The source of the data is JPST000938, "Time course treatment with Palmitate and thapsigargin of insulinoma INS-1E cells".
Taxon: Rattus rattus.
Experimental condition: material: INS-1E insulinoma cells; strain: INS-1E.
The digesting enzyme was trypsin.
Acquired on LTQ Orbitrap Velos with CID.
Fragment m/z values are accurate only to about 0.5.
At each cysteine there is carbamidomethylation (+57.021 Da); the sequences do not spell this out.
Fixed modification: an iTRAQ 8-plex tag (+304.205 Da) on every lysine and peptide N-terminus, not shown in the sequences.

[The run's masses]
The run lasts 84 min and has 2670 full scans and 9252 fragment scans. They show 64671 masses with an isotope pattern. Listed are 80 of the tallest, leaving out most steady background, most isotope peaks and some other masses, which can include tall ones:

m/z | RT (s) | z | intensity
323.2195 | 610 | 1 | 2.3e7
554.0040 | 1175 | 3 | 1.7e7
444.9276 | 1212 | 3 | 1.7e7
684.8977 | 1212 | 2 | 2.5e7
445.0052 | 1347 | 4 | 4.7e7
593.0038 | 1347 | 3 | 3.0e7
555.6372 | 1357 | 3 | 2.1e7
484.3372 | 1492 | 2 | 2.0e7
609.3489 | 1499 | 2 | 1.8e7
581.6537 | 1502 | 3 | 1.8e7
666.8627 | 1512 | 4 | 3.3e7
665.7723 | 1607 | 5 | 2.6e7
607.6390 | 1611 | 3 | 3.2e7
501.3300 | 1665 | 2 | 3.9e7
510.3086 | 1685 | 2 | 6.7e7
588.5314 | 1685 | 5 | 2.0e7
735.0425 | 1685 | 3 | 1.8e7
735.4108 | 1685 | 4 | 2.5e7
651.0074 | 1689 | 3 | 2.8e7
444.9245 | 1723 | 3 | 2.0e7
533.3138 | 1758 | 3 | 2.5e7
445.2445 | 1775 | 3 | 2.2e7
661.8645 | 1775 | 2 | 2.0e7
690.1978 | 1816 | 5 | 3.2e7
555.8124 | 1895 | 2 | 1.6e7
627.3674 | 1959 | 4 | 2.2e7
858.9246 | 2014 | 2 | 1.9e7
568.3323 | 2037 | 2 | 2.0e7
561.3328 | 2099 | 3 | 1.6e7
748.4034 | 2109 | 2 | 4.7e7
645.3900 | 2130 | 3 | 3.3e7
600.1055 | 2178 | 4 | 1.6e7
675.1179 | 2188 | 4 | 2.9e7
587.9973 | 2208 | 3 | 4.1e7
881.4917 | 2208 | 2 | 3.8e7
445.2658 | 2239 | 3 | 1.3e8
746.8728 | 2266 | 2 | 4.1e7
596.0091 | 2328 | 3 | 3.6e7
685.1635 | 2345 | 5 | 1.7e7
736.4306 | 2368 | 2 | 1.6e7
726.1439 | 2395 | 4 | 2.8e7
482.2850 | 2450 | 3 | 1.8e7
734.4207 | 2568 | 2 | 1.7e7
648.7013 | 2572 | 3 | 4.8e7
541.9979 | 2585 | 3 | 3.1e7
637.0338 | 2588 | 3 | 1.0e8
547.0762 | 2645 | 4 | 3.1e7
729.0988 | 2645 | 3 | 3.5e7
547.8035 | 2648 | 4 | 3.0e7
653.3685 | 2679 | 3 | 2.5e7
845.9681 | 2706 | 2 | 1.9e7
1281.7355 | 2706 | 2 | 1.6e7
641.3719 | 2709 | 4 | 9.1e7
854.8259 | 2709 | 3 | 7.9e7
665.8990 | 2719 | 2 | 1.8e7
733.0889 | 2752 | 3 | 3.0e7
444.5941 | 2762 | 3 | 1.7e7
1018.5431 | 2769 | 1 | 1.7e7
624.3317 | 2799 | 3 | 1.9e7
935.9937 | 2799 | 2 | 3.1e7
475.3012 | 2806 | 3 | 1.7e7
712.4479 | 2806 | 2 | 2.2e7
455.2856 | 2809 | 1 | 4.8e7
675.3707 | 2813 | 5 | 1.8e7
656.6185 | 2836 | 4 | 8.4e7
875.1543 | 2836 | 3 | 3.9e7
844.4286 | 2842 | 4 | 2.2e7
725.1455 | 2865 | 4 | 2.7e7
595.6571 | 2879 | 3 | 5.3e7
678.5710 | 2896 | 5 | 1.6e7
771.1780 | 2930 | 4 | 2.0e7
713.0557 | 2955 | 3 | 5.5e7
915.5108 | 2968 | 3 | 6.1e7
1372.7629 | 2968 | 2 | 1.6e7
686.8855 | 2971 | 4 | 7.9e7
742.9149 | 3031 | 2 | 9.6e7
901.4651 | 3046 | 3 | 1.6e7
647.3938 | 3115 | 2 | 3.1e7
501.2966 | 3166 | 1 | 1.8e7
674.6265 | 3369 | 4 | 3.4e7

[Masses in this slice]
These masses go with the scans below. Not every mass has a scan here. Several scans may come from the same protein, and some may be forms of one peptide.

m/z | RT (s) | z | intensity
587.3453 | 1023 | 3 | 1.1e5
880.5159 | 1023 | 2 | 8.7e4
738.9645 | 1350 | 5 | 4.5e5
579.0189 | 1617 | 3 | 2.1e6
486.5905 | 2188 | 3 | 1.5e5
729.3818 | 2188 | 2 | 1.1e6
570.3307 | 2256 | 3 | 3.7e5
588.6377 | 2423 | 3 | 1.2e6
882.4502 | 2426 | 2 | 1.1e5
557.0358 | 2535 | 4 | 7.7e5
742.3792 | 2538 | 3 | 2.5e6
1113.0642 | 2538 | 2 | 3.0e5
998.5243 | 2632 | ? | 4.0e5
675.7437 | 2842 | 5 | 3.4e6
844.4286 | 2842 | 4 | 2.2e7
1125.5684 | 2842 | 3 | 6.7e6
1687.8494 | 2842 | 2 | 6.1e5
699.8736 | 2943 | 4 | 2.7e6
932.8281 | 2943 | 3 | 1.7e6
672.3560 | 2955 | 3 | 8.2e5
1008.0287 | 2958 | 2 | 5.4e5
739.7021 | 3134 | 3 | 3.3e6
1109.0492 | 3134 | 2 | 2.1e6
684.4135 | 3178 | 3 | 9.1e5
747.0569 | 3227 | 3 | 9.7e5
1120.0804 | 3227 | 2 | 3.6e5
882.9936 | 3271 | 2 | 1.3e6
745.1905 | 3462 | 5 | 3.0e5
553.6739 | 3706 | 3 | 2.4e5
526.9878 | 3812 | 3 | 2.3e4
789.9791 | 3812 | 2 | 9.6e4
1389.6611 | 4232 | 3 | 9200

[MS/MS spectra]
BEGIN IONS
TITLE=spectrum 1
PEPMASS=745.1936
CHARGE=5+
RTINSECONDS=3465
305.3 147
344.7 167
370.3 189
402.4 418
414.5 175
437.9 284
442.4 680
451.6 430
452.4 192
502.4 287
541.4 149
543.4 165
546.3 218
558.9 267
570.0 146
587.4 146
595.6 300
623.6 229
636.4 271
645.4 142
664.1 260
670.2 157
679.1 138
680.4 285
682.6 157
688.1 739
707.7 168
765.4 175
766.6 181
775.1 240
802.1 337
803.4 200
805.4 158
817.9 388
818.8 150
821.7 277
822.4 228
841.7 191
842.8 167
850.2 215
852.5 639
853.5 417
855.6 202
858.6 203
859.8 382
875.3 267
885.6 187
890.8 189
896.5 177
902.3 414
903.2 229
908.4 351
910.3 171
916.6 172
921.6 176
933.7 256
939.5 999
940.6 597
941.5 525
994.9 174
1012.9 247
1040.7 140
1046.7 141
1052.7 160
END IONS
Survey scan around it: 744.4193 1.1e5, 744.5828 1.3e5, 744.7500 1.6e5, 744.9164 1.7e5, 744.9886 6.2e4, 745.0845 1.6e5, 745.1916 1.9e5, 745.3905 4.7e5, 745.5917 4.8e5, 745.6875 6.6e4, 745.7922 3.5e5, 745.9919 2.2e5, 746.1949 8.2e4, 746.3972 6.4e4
Fragment assignments: 636.4: y5, 765.4: y6, 852.5: y7, 939.5: y8, 766.6: y13++, 802.1: y14++, 858.6: y15++, 442.4: b1, 541.4: b2, 344.7: b3++, 402.4: b4++, 558.9: b7++, 688.1: b9++, 853.5: y7 isotope, 940.6: y8 isotope
Best candidate: HVM[Oxidation]DVVDEELSKLALLDNHSSEFNVTR
Match confidence: 99%
Protein: Lon protease homolog, mitochondrial (Lonp1, Q924S5, Rattus norvegicus)

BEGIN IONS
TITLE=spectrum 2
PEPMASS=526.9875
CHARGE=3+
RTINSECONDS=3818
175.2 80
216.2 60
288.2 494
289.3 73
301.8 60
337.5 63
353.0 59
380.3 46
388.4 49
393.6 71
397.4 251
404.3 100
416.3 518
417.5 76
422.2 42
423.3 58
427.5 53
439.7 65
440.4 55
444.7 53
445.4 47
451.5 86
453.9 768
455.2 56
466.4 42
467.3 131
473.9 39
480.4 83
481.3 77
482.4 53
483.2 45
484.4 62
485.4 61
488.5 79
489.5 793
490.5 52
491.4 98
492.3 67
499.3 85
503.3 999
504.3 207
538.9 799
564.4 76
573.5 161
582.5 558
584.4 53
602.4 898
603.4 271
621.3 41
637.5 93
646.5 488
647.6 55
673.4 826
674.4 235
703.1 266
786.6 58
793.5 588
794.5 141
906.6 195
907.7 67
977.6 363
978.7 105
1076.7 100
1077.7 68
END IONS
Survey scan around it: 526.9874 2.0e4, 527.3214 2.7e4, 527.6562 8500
Fragment assignments: 175.2: y1, 288.2: y2, 416.3: y3, 503.3: y4, 602.4: y5, 301.8: y5++, 673.4: y6, 337.5: y6++, 786.6: y7, 467.3: y8++, 404.3: b1, 793.5: b4, 397.4: b4++, 906.6: b5, 453.9: b5++, 977.6: b6, 1076.7: b7, 538.9: b7++, 582.5: b8++, 703.1: b10++, 584.4: y5-H2O, 480.4: b6-H2O++, 573.5: b8-H2O++, 637.5: b9-H2O++, 489.5: b6++ or a2, 646.5: b9++ or b3, 417.5: y3 isotope, 504.3: y4 isotope, 603.4: y5 isotope, 674.4: y6 isotope, 794.5: b4 isotope, 907.7: b5 isotope, 978.7: b6 isotope, 1077.7: b7 isotope
Best candidate: VLEFIAVSQLR
Match confidence: 99%
Protein: Lon protease homolog, mitochondrial (Lonp1, Q924S5, Rattus norvegicus)

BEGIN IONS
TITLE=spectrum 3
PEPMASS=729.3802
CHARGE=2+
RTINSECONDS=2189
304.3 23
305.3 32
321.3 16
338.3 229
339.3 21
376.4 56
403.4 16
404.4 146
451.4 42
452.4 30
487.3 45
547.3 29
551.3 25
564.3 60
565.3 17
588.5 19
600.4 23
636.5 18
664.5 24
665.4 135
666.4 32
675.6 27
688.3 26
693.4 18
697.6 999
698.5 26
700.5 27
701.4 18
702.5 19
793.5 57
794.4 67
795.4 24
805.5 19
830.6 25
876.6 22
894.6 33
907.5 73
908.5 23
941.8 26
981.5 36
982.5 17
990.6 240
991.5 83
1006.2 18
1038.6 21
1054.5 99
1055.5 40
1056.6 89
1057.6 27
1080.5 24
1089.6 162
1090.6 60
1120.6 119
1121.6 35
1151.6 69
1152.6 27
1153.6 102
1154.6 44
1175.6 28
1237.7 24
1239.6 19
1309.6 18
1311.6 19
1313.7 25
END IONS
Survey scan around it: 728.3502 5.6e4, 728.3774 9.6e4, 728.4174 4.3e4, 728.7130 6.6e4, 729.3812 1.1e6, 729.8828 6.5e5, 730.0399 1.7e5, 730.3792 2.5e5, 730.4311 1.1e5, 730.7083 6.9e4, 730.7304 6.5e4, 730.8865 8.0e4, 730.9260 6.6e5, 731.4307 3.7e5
Fragment assignments: 338.3: y2, 564.3: y4, 665.4: y5, 794.4: y6, 907.5: y7, 1054.5: y8, 404.4: b1, 551.3: b2, 664.5: b3, 793.5: b4, 894.6: b5, 1120.6: b7, 547.3: y4-NH3, 876.6: b5-H2O, 376.4: a1, 636.5: a3, 565.3: y4 isotope, 666.4: y5 isotope, 795.4: y6 isotope, 908.5: y7 isotope, 1055.5: y8 isotope, 1121.6: b7 isotope
Best candidate: VM[Oxidation]LETPEYR
Match confidence: 99%
Protein: Fam49b protein (Cyrib, B2GUZ9, Rattus norvegicus)

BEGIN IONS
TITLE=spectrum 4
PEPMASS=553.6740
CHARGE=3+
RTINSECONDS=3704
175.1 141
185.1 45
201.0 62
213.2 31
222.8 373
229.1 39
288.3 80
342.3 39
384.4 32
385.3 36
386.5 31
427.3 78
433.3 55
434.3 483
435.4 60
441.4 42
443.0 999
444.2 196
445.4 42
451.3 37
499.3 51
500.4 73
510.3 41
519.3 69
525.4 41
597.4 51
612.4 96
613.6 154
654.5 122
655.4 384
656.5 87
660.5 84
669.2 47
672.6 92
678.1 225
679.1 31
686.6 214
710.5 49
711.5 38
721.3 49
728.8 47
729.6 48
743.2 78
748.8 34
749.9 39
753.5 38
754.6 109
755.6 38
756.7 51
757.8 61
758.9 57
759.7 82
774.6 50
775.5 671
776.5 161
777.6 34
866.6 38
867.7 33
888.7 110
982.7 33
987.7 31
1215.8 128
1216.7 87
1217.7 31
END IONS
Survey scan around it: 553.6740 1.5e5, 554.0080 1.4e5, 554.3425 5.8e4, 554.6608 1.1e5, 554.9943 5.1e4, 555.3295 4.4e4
Fragment assignments: 175.1: y1, 288.3: y2, 222.8: y3++, 672.6: y5, 443.0: y7++, 500.4: y8++, 613.6: y10++, 434.3: b1, 660.5: b3, 775.5: b4, 888.7: b5, 987.7: b6, 1215.8: b8, 686.6: b9++, 743.2: b10++, 427.3: y3-NH3, 654.5: y5-H2O, 655.4: y5-NH3, 753.5: y6-H2O, 754.6: y6-NH3, 866.6: y7-H2O, 519.3: a2, 435.4: b1 isotope, 656.5: y5-NH3 isotope, 755.6: y6-NH3 isotope, 776.5: b4 isotope, 1216.7: b8 isotope
Best candidate: EIIDLVLDRIR
Match confidence: 99%
Protein: Tubulin alpha-1A chain (Tuba1a, P68370, Rattus norvegicus) (or a close relative)

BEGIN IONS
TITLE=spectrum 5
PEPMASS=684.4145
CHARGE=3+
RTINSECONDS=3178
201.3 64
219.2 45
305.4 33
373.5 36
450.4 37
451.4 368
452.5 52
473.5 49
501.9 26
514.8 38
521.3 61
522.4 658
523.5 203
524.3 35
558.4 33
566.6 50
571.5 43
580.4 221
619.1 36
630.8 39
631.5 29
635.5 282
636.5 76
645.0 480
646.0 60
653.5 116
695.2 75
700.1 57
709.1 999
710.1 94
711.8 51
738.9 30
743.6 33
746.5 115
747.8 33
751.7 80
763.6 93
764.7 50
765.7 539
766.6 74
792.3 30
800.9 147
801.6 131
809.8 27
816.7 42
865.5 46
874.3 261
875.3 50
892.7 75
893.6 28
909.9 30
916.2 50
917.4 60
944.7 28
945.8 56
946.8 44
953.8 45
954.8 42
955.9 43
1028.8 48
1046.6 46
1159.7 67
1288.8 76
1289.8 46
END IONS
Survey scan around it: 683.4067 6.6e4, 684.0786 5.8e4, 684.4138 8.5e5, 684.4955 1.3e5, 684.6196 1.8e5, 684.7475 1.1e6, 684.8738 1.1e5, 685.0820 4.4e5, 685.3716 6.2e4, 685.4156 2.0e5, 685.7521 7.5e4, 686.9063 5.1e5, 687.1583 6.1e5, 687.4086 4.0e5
Fragment assignments: 451.4: y1, 522.4: y2, 635.5: y3, 763.6: y4, 892.7: y5, 1046.6: b6, 1159.7: b7, 580.4: b7++, 1288.8: b8, 645.0: b8++, 709.1: b9++, 765.7: b10++, 800.9: b11++, 746.5: y4-NH3, 452.5: y1 isotope, 523.5: y2 isotope, 636.5: y3 isotope, 764.7: y4 isotope, 893.6: y5 isotope, 1289.8: b8 isotope
Best candidate: IRLEETLEQLAK
Match confidence: 99%
Protein: Oxysterol-binding protein (Osbp, D4A9D8, Rattus norvegicus)

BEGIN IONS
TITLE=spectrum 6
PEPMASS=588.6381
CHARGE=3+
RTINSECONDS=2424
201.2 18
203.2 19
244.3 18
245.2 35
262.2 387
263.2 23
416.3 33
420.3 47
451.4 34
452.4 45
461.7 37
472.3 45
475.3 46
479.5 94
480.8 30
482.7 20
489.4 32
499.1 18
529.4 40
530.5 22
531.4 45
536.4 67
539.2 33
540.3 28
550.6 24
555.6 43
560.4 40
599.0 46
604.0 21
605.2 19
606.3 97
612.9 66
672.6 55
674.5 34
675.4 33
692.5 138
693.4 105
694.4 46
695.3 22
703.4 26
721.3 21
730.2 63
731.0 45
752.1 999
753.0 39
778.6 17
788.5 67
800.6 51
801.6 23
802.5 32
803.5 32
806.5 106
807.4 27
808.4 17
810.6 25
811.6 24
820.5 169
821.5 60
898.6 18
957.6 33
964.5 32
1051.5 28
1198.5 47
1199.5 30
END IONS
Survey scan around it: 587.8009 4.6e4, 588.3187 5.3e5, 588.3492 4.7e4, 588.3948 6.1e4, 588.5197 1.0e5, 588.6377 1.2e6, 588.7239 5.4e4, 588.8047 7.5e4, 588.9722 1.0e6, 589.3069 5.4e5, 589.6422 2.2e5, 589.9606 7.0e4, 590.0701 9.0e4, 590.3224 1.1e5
Fragment assignments: 262.2: y2, 703.4: y5, 800.6: y6, 452.4: b1, 964.5: b5, 531.4: b6++, 612.9: b7++, 752.1: b9++, 245.2: y2-NH3, 801.6: y6 isotope
Best candidate: FLRENPYYDSR
Match confidence: 99%
Protein: Clathrin heavy chain 1 (Cltc, P11442, Rattus norvegicus)

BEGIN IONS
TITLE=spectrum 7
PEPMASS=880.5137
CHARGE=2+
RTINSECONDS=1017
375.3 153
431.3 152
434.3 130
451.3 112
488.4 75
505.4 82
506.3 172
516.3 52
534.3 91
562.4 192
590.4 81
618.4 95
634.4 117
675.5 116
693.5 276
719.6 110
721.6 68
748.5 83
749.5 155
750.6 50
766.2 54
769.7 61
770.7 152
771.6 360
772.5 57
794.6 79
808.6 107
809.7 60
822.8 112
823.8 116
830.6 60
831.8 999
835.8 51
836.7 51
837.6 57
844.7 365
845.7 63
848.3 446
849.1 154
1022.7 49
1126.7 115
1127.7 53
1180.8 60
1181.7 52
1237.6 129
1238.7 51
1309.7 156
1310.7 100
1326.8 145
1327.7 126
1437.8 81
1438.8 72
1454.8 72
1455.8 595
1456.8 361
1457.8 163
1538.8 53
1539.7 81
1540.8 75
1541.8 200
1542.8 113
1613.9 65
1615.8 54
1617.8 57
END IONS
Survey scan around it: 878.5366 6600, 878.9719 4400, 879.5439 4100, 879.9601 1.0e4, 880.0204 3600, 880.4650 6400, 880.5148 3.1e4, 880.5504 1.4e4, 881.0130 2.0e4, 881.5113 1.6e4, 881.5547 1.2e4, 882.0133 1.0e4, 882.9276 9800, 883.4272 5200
Fragment assignments: 451.3: y1, 1126.7: y4, 1326.8: y6, 434.3: b1, 505.4: b2, 634.4: b3, 748.5: b4, 1180.8: b5, 1309.7: b6, 562.4: y2-H2O, 488.4: b2-NH3, 1127.7: y4 isotope, 1181.7: b5 isotope, 1310.7: b6 isotope, 1327.7: y6 isotope
Best candidate: EAENKEK
Match confidence: 90%
Protein: Peptidylglycine alpha-amidating monooxygenase (Pam, P14925, Rattus norvegicus)

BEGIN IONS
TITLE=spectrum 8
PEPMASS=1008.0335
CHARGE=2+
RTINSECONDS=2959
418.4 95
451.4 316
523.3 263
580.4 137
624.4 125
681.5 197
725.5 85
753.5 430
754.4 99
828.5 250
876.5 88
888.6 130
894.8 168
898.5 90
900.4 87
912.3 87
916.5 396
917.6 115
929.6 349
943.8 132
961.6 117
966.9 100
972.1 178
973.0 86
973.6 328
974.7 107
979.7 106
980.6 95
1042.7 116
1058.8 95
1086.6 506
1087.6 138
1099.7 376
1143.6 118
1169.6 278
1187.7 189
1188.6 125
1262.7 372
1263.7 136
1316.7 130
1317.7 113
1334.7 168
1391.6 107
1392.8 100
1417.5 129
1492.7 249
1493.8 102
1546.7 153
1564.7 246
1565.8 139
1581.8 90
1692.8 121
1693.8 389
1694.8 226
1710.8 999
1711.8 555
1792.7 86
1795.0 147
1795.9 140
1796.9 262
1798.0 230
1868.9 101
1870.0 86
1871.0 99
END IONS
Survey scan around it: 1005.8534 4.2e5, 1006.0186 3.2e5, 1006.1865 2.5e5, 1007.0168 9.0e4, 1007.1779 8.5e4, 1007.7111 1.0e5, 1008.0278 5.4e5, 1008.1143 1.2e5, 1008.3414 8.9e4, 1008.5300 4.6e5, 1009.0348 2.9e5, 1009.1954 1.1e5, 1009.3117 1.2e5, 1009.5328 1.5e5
Fragment assignments: 451.4: y1, 580.4: y2, 681.5: y3, 828.5: y4, 929.6: y5, 1042.7: y6, 1099.7: y7, 1262.7: y8, 1492.7: y10, 523.3: b1, 624.4: b2, 753.5: b3, 916.5: b4, 973.6: b5, 1086.6: b6, 1187.7: b7, 1334.7: b8, 1564.7: b10, 898.5: b4-H2O, 1169.6: b7-H2O, 1316.7: b8-H2O, 725.5: a3, 888.6: a4, 754.4: b3 isotope, 917.6: b4 isotope, 974.7: b5 isotope, 1087.6: b6 isotope, 1188.6: b7 isotope, 1263.7: y8 isotope, 1317.7: b8-H2O isotope, 1493.8: y10 isotope, 1565.8: b10 isotope
Best candidate: W[Dioxidation]TEYGLTFTEK
Match confidence: 90%
Protein: Non-selective voltage-gated ion channel VDAC1 (Vdac1, Q9Z2L0, Rattus norvegicus)

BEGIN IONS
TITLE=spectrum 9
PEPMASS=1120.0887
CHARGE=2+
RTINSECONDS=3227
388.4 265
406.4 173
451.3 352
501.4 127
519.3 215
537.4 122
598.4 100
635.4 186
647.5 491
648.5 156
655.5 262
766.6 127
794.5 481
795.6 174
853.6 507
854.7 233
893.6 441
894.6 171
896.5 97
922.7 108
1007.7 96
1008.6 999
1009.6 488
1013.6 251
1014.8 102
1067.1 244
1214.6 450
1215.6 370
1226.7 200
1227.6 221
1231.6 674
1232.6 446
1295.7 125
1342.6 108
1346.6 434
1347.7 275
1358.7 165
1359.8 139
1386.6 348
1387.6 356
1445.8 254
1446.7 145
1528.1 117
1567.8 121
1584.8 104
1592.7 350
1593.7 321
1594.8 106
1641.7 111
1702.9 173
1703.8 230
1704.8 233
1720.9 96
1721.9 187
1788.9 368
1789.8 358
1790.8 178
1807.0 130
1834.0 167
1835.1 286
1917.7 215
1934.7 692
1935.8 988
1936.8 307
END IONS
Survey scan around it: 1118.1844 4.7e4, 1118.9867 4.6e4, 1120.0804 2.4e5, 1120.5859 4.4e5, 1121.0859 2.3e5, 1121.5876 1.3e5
Fragment assignments: 451.3: y1, 598.4: y2, 655.5: y3, 853.6: y5, 1013.6: y6, 1231.6: y7, 1346.6: y8, 1445.8: y9, 1592.7: y10, 1720.9: y11, 1834.0: y12, 406.4: b1, 519.3: b2, 647.5: b3, 794.5: b4, 893.6: b5, 1008.6: b6, 1226.7: b7, 1386.6: b8, 1584.8: b10, 1641.7: b11, 1788.9: b12, 1214.6: y7-NH3, 1702.9: y11-H2O, 1703.8: y11-NH3, 501.4: b2-H2O, 1567.8: b10-NH3, 766.6: a4, 1358.7: a8, 648.5: b3 isotope, 795.6: b4 isotope, 854.7: y5 isotope, 894.6: b5 isotope, 1009.6: b6 isotope, 1014.8: y6 isotope, 1215.6: y7-NH3 isotope, 1232.6: y7 isotope, 1347.7: y8 isotope, 1387.6: b8 isotope, 1446.7: y9 isotope, 1593.7: y10 isotope, 1704.8: y11-NH3 isotope, 1789.8: b12 isotope
Best candidate: TIQFVDW[Dioxidation]CPTGFK
Match confidence: 90%
Protein: Tubulin alpha-1A chain (Tuba1a, P68370, Rattus norvegicus) (or a close relative)

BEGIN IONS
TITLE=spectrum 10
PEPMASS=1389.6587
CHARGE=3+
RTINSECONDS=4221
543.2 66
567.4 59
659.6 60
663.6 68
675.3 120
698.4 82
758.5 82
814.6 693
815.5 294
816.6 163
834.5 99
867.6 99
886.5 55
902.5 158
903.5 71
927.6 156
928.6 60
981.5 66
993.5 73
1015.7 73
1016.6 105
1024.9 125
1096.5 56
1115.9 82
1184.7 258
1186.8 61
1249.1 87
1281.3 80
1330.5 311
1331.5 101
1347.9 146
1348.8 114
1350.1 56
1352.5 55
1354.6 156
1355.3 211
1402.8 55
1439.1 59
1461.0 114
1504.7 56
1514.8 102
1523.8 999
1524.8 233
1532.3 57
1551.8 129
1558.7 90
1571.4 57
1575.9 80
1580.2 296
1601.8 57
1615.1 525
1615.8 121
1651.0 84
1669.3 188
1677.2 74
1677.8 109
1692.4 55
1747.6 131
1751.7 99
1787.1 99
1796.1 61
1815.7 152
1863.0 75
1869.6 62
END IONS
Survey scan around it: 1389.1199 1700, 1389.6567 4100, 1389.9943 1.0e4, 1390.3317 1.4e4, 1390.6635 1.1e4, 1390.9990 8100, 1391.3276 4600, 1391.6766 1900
Fragment assignments: 981.5: y6, 814.6: y21+++, 1615.1: y28++, 1787.1: y31++, 927.6: b15++, 1350.1: y23-H2O++
Best candidate: M[Oxidation]AAENTVGLDQQFAGLDMNSDNQN[Deamidated]GGVSTESKGR
Match confidence: 20%
Could also be: M[Oxidation]AAENTVGLDQQFAGLDMNSDN[Deamidated]QNGGVSTESKGR (confidence 15%)
Protein: RNA helicase (Ddx3y, A0A8I6A7A4, Rattus norvegicus), if the peptide is right

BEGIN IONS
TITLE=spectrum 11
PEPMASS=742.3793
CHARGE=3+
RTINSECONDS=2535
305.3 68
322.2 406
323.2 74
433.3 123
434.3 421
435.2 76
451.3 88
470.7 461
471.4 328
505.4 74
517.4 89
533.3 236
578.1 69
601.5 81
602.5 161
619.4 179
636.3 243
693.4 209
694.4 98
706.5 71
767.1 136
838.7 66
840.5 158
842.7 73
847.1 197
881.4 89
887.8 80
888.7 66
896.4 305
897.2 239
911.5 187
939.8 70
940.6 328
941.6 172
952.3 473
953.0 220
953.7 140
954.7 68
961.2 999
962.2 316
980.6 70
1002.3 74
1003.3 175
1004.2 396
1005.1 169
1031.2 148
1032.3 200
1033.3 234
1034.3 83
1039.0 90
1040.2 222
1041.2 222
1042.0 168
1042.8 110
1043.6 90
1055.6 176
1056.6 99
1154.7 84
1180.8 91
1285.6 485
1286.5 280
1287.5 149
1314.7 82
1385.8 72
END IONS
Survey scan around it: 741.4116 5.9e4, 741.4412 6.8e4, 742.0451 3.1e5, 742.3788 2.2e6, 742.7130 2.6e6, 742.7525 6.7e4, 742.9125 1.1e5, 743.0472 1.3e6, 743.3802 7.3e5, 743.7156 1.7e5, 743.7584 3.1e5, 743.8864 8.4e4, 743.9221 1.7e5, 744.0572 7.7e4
Fragment assignments: 322.2: y2, 451.3: y3, 940.6: y5, 470.7: y5++, 1055.6: y6, 1154.7: y7, 578.1: y7++, 1314.7: y8, 1385.8: y9, 767.1: y10++, 847.1: y11++, 896.4: y12++, 434.3: b1, 533.3: b2, 840.5: b4, 911.5: b5, 1285.6: b8, 952.3: b11++, 305.3: y2-NH3, 505.4: a2, 693.4: b3 or y9++, 435.2: b1 isotope, 941.6: y5 isotope, 1056.6: y6 isotope, 1286.5: b8 isotope
Best candidate: EVCFACVDGKEFR
Match confidence: 99%
Protein: Clathrin heavy chain 1 (Cltc, P11442, Rattus norvegicus)

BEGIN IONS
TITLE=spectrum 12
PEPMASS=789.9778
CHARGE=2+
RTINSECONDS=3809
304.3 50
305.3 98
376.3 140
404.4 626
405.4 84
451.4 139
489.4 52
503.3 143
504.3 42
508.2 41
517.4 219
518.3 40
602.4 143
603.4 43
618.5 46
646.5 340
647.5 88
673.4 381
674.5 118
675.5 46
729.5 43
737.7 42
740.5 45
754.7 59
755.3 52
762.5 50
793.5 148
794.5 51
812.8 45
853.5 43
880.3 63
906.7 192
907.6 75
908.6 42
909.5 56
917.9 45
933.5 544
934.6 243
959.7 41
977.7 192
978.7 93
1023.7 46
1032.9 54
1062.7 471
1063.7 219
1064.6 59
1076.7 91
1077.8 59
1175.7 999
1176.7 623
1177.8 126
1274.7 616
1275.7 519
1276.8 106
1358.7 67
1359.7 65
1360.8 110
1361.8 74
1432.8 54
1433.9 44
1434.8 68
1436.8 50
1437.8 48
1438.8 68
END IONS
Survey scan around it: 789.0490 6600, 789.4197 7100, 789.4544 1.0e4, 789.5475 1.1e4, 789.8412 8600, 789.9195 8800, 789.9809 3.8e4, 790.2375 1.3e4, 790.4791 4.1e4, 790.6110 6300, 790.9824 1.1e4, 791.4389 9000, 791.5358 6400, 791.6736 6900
The same neutral mass as scan 2, in a different charge state and at about the same time. The peaks in common include scan 2's b1, b4, b5, b6, b7, y4, y5 and y6.
Fragment assignments: 503.3: y4, 602.4: y5, 673.4: y6, 933.5: y8, 1062.7: y9, 1175.7: y10, 404.4: b1, 517.4: b2, 646.5: b3, 793.5: b4, 906.7: b5, 977.7: b6, 1076.7: b7, 959.7: b6-H2O, 1274.7: b9-NH3, 376.3: a1, 489.4: a2, 618.5: a3, 405.4: b1 isotope, 504.3: y4 isotope, 518.3: b2 isotope, 603.4: y5 isotope, 647.5: b3 isotope, 674.5: y6 isotope, 794.5: b4 isotope, 907.6: b5 isotope, 934.6: y8 isotope, 978.7: b6 isotope, 1063.7: y9 isotope, 1077.8: b7 isotope, 1176.7: y10 isotope, 1275.7: b9-NH3 isotope
Best candidate: VLEFIAVSQLR
Match confidence: 99%
Protein: Lon protease homolog, mitochondrial (Lonp1, Q924S5, Rattus norvegicus)

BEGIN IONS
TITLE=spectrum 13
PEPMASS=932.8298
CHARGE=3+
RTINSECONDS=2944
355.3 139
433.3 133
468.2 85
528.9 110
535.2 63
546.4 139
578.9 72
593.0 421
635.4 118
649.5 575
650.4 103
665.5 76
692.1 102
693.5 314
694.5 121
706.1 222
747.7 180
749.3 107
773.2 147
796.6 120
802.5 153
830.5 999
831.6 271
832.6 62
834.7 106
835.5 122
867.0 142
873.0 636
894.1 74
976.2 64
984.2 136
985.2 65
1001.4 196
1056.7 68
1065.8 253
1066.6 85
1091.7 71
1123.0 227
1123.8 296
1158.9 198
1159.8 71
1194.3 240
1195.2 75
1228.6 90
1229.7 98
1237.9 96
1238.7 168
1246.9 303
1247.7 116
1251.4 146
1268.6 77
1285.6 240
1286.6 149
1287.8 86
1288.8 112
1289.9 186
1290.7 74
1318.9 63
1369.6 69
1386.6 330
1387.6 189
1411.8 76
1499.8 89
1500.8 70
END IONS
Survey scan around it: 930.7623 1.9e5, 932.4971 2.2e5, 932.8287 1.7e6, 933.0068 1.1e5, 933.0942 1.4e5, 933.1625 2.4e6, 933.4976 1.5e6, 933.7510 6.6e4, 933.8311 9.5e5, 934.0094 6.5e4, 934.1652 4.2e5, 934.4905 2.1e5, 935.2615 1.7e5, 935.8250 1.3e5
Fragment assignments: 1228.6: y8, 1285.6: y9, 1386.6: y10, 1499.8: y11, 984.2: y15++, 433.3: b1, 546.4: b2, 693.5: b3, 830.5: b4, 528.9: b6++, 593.0: b7++, 649.5: b8++, 706.1: b9++, 1001.4: b12++, 1065.8: b13++, 1123.0: b14++, 749.3: b14+++, 1158.9: b15++, 1194.3: b16++, 1251.4: b17++, 834.7: b17+++, 535.2: y5-NH3, 1268.6: y9-NH3, 1369.6: y10-NH3, 747.7: b10-H2O++, 665.5: a3, 802.5: a4, 796.6: b16+++ or y7, 694.5: b3 isotope, 831.6: b4 isotope, 1286.6: y9 isotope, 1387.6: y10 isotope, 1500.8: y11 isotope
Best candidate: QLFHPEQLITGKEDAANNY
Match confidence: 99%
Protein: Tubulin alpha-1A chain (Tuba1a, P68370, Rattus norvegicus) (or a close relative)

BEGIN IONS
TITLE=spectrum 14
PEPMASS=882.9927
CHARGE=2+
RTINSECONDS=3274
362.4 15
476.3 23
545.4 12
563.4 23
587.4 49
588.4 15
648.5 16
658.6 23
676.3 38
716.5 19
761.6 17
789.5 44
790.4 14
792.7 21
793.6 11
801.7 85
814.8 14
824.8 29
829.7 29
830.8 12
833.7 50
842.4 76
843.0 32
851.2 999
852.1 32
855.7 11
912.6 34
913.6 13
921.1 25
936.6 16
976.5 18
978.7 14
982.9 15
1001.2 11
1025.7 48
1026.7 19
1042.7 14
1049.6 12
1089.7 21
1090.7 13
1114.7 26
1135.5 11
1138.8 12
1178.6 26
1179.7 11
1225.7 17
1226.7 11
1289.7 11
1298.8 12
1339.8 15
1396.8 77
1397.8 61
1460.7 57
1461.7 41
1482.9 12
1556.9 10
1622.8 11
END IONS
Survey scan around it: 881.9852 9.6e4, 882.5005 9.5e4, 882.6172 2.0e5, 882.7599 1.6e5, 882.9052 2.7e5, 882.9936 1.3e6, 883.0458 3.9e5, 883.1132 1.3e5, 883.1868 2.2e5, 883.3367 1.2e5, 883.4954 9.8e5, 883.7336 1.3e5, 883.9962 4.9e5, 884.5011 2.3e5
Fragment assignments: 587.4: y5, 1089.7: y9, 476.3: b2, 563.4: b3, 676.3: b4, 789.5: b5, 936.6: b6, 1049.6: b7, 1178.6: b8, 658.6: b4-H2O, 588.4: y5 isotope, 790.4: b5 isotope, 1090.7: y9 isotope, 1179.7: b8 isotope
Best candidate: GNSIIM[Oxidation]LEALERV
Match confidence: 90%
Protein: Small nuclear ribonucleoprotein G (Snrpg, B5DEP7, Rattus norvegicus)

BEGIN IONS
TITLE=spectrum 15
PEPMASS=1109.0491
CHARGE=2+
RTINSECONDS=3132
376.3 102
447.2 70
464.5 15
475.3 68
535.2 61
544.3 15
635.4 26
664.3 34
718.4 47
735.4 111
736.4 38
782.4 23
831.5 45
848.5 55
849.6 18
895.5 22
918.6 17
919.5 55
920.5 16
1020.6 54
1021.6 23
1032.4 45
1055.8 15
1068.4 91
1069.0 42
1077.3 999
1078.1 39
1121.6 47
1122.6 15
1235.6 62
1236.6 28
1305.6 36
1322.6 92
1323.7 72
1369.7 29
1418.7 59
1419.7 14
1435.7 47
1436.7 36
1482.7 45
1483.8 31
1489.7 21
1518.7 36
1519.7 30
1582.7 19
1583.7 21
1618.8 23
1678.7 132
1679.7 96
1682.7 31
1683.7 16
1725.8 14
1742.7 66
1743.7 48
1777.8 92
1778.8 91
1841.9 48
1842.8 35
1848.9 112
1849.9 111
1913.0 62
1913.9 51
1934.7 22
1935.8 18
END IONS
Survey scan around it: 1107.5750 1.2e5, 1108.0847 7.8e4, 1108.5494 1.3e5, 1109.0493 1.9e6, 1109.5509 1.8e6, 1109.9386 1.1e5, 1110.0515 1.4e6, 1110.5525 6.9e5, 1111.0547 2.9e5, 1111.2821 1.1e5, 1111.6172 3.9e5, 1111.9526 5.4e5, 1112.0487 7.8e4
Fragment assignments: 535.2: y4, 664.3: y5, 735.4: y6, 848.5: y7, 919.5: y8, 1020.6: y9, 1121.6: y10, 1235.6: y11, 1322.6: y12, 1435.7: y13, 1742.7: y15, 1841.9: y16, 376.3: b1, 475.3: b2, 635.4: b3, 782.4: b4, 895.5: b5, 1369.7: b10, 1482.7: b11, 831.5: y7-NH3, 1305.6: y12-NH3, 1418.7: y13-NH3, 1725.8: y15-NH3, 736.4: y6 isotope, 849.6: y7 isotope, 920.5: y8 isotope, 1021.6: y9 isotope, 1122.6: y10 isotope, 1236.6: y11 isotope, 1323.7: y12 isotope, 1419.7: y13-NH3 isotope, 1436.7: y13 isotope, 1483.8: b11 isotope, 1743.7: y15 isotope, 1842.8: y16 isotope
Best candidate: AVCM[Oxidation]LSNTTAIAEAW[Dioxidation]AR
Match confidence: 85%
Protein: Tubulin alpha-1A chain (Tuba1a, P68370, Rattus norvegicus) (or a close relative)

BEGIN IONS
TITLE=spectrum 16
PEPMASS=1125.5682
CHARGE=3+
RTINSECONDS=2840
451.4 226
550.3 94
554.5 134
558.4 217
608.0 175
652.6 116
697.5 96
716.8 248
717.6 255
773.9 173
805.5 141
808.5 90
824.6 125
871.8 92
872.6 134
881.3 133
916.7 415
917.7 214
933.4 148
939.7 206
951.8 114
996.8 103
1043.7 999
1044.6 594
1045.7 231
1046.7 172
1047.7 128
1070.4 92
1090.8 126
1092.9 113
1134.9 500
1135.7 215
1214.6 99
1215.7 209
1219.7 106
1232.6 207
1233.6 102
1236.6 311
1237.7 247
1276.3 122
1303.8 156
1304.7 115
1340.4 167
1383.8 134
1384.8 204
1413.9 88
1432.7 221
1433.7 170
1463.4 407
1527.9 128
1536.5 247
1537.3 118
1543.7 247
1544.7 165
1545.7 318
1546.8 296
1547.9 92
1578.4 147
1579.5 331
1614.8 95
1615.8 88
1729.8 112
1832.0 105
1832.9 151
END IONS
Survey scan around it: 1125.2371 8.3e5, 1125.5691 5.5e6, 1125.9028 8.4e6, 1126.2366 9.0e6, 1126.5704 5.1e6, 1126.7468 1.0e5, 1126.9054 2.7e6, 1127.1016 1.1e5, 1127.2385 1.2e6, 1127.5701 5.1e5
Fragment assignments: 451.4: y1, 550.3: y2, 697.5: y3, 939.7: y5, 554.5: y7++, 1236.6: y8, 1383.8: y9, 1543.7: y10, 1614.8: y11, 805.5: b4, 933.4: b5, 1232.6: b8, 1303.8: b9, 652.6: b9++, 1432.7: b10, 716.8: b10++, 1545.7: b11, 881.3: b13++, 1832.0: b14, 916.7: b14++, 996.8: b15++, 1070.4: b16++, 1134.9: b17++, 1214.6: b8-H2O, 1215.7: b8-NH3, 1233.6: b8 isotope, 1237.7: y8 isotope, 1304.7: b9 isotope, 1433.7: b10 isotope, 1544.7: y10 isotope, 1546.8: b11 isotope, 1615.8: y11 isotope
Best candidate: AYHEQLSVAEITNACFEPANQM[Oxidation]VK
Match confidence: 99%
Protein: Tubulin alpha-1A chain (Tuba1a, P68370, Rattus norvegicus) (or a close relative)

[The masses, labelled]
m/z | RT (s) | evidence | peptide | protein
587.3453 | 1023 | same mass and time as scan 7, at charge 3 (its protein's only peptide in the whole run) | EAENKEK | Pam (rests on one peptide)
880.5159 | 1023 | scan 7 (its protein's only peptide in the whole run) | EAENKEK | Pam (rests on one peptide)
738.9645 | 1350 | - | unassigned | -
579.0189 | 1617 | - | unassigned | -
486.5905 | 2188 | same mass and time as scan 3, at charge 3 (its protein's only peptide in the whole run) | VM[Oxidation]LETPEYR | Cyrib (rests on one peptide)
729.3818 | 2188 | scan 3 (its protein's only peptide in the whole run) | VM[Oxidation]LETPEYR | Cyrib (rests on one peptide)
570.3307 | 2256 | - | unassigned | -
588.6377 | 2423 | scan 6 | FLRENPYYDSR | Cltc
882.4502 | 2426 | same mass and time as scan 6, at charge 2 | FLRENPYYDSR | Cltc
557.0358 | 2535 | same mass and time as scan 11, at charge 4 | EVCFACVDGKEFR | Cltc
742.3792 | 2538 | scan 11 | EVCFACVDGKEFR | Cltc
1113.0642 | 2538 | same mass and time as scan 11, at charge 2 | EVCFACVDGKEFR | Cltc
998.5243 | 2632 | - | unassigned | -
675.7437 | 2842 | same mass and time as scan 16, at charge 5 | AYHEQLSVAEITNACFEPANQM[Oxidation]VK | Tuba1a (or a close relative)
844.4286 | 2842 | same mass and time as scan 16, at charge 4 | AYHEQLSVAEITNACFEPANQM[Oxidation]VK | Tuba1a (or a close relative)
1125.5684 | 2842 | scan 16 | AYHEQLSVAEITNACFEPANQM[Oxidation]VK | Tuba1a (or a close relative)
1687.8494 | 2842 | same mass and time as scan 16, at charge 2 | AYHEQLSVAEITNACFEPANQM[Oxidation]VK | Tuba1a (or a close relative)
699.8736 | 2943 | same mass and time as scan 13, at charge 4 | QLFHPEQLITGKEDAANNY | Tuba1a (or a close relative)
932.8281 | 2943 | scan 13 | QLFHPEQLITGKEDAANNY | Tuba1a (or a close relative)
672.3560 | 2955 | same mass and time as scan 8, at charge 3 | W[Dioxidation]TEYGLTFTEK | Vdac1
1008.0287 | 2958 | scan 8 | W[Dioxidation]TEYGLTFTEK | Vdac1
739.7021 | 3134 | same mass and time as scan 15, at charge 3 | AVCM[Oxidation]LSNTTAIAEAW[Dioxidation]AR | Tuba1a (or a close relative)
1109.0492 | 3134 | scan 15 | AVCM[Oxidation]LSNTTAIAEAW[Dioxidation]AR | Tuba1a (or a close relative)
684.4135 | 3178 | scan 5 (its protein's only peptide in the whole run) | IRLEETLEQLAK | Osbp (rests on one peptide)
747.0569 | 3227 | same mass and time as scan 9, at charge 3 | TIQFVDW[Dioxidation]CPTGFK | Tuba1a (or a close relative)
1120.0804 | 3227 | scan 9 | TIQFVDW[Dioxidation]CPTGFK | Tuba1a (or a close relative)
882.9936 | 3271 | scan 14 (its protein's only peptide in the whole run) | GNSIIM[Oxidation]LEALERV | Snrpg (rests on one peptide)
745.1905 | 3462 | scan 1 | HVM[Oxidation]DVVDEELSKLALLDNHSSEFNVTR | Lonp1
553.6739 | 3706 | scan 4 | EIIDLVLDRIR | Tuba1a (or a close relative)
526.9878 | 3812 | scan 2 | VLEFIAVSQLR | Lonp1
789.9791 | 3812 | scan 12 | VLEFIAVSQLR | Lonp1
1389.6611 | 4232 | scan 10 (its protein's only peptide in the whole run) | M[Oxidation]AAENTVGLDQQFAGLDMNSDNQN[Deamidated]GGVSTESKGR (only a guess) | Ddx3y, if the peptide is right (rests on one peptide)

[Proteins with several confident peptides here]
- Scans 1, 2 and 12: 2 peptides of Lon protease homolog, mitochondrial (Lonp1, Q924S5, Rattus norvegicus). These scans cover residues 423-449 and 491-501 of its 950 residues.
- Scans 4, 9, 13, 15 and 16: 5 peptides of Tubulin alpha-1A chain (Tuba1a, P68370, Rattus norvegicus). These scans cover residues 85-103, 113-123, 281-304, 340-352 and 374-390 of its 451 residues. Each could also come from a close relative.
- Scans 6 and 11: 2 peptides of Clathrin heavy chain 1 (Cltc, P11442, Rattus norvegicus). These scans cover residues 893-903 and 1255-1267 of its 1675 residues.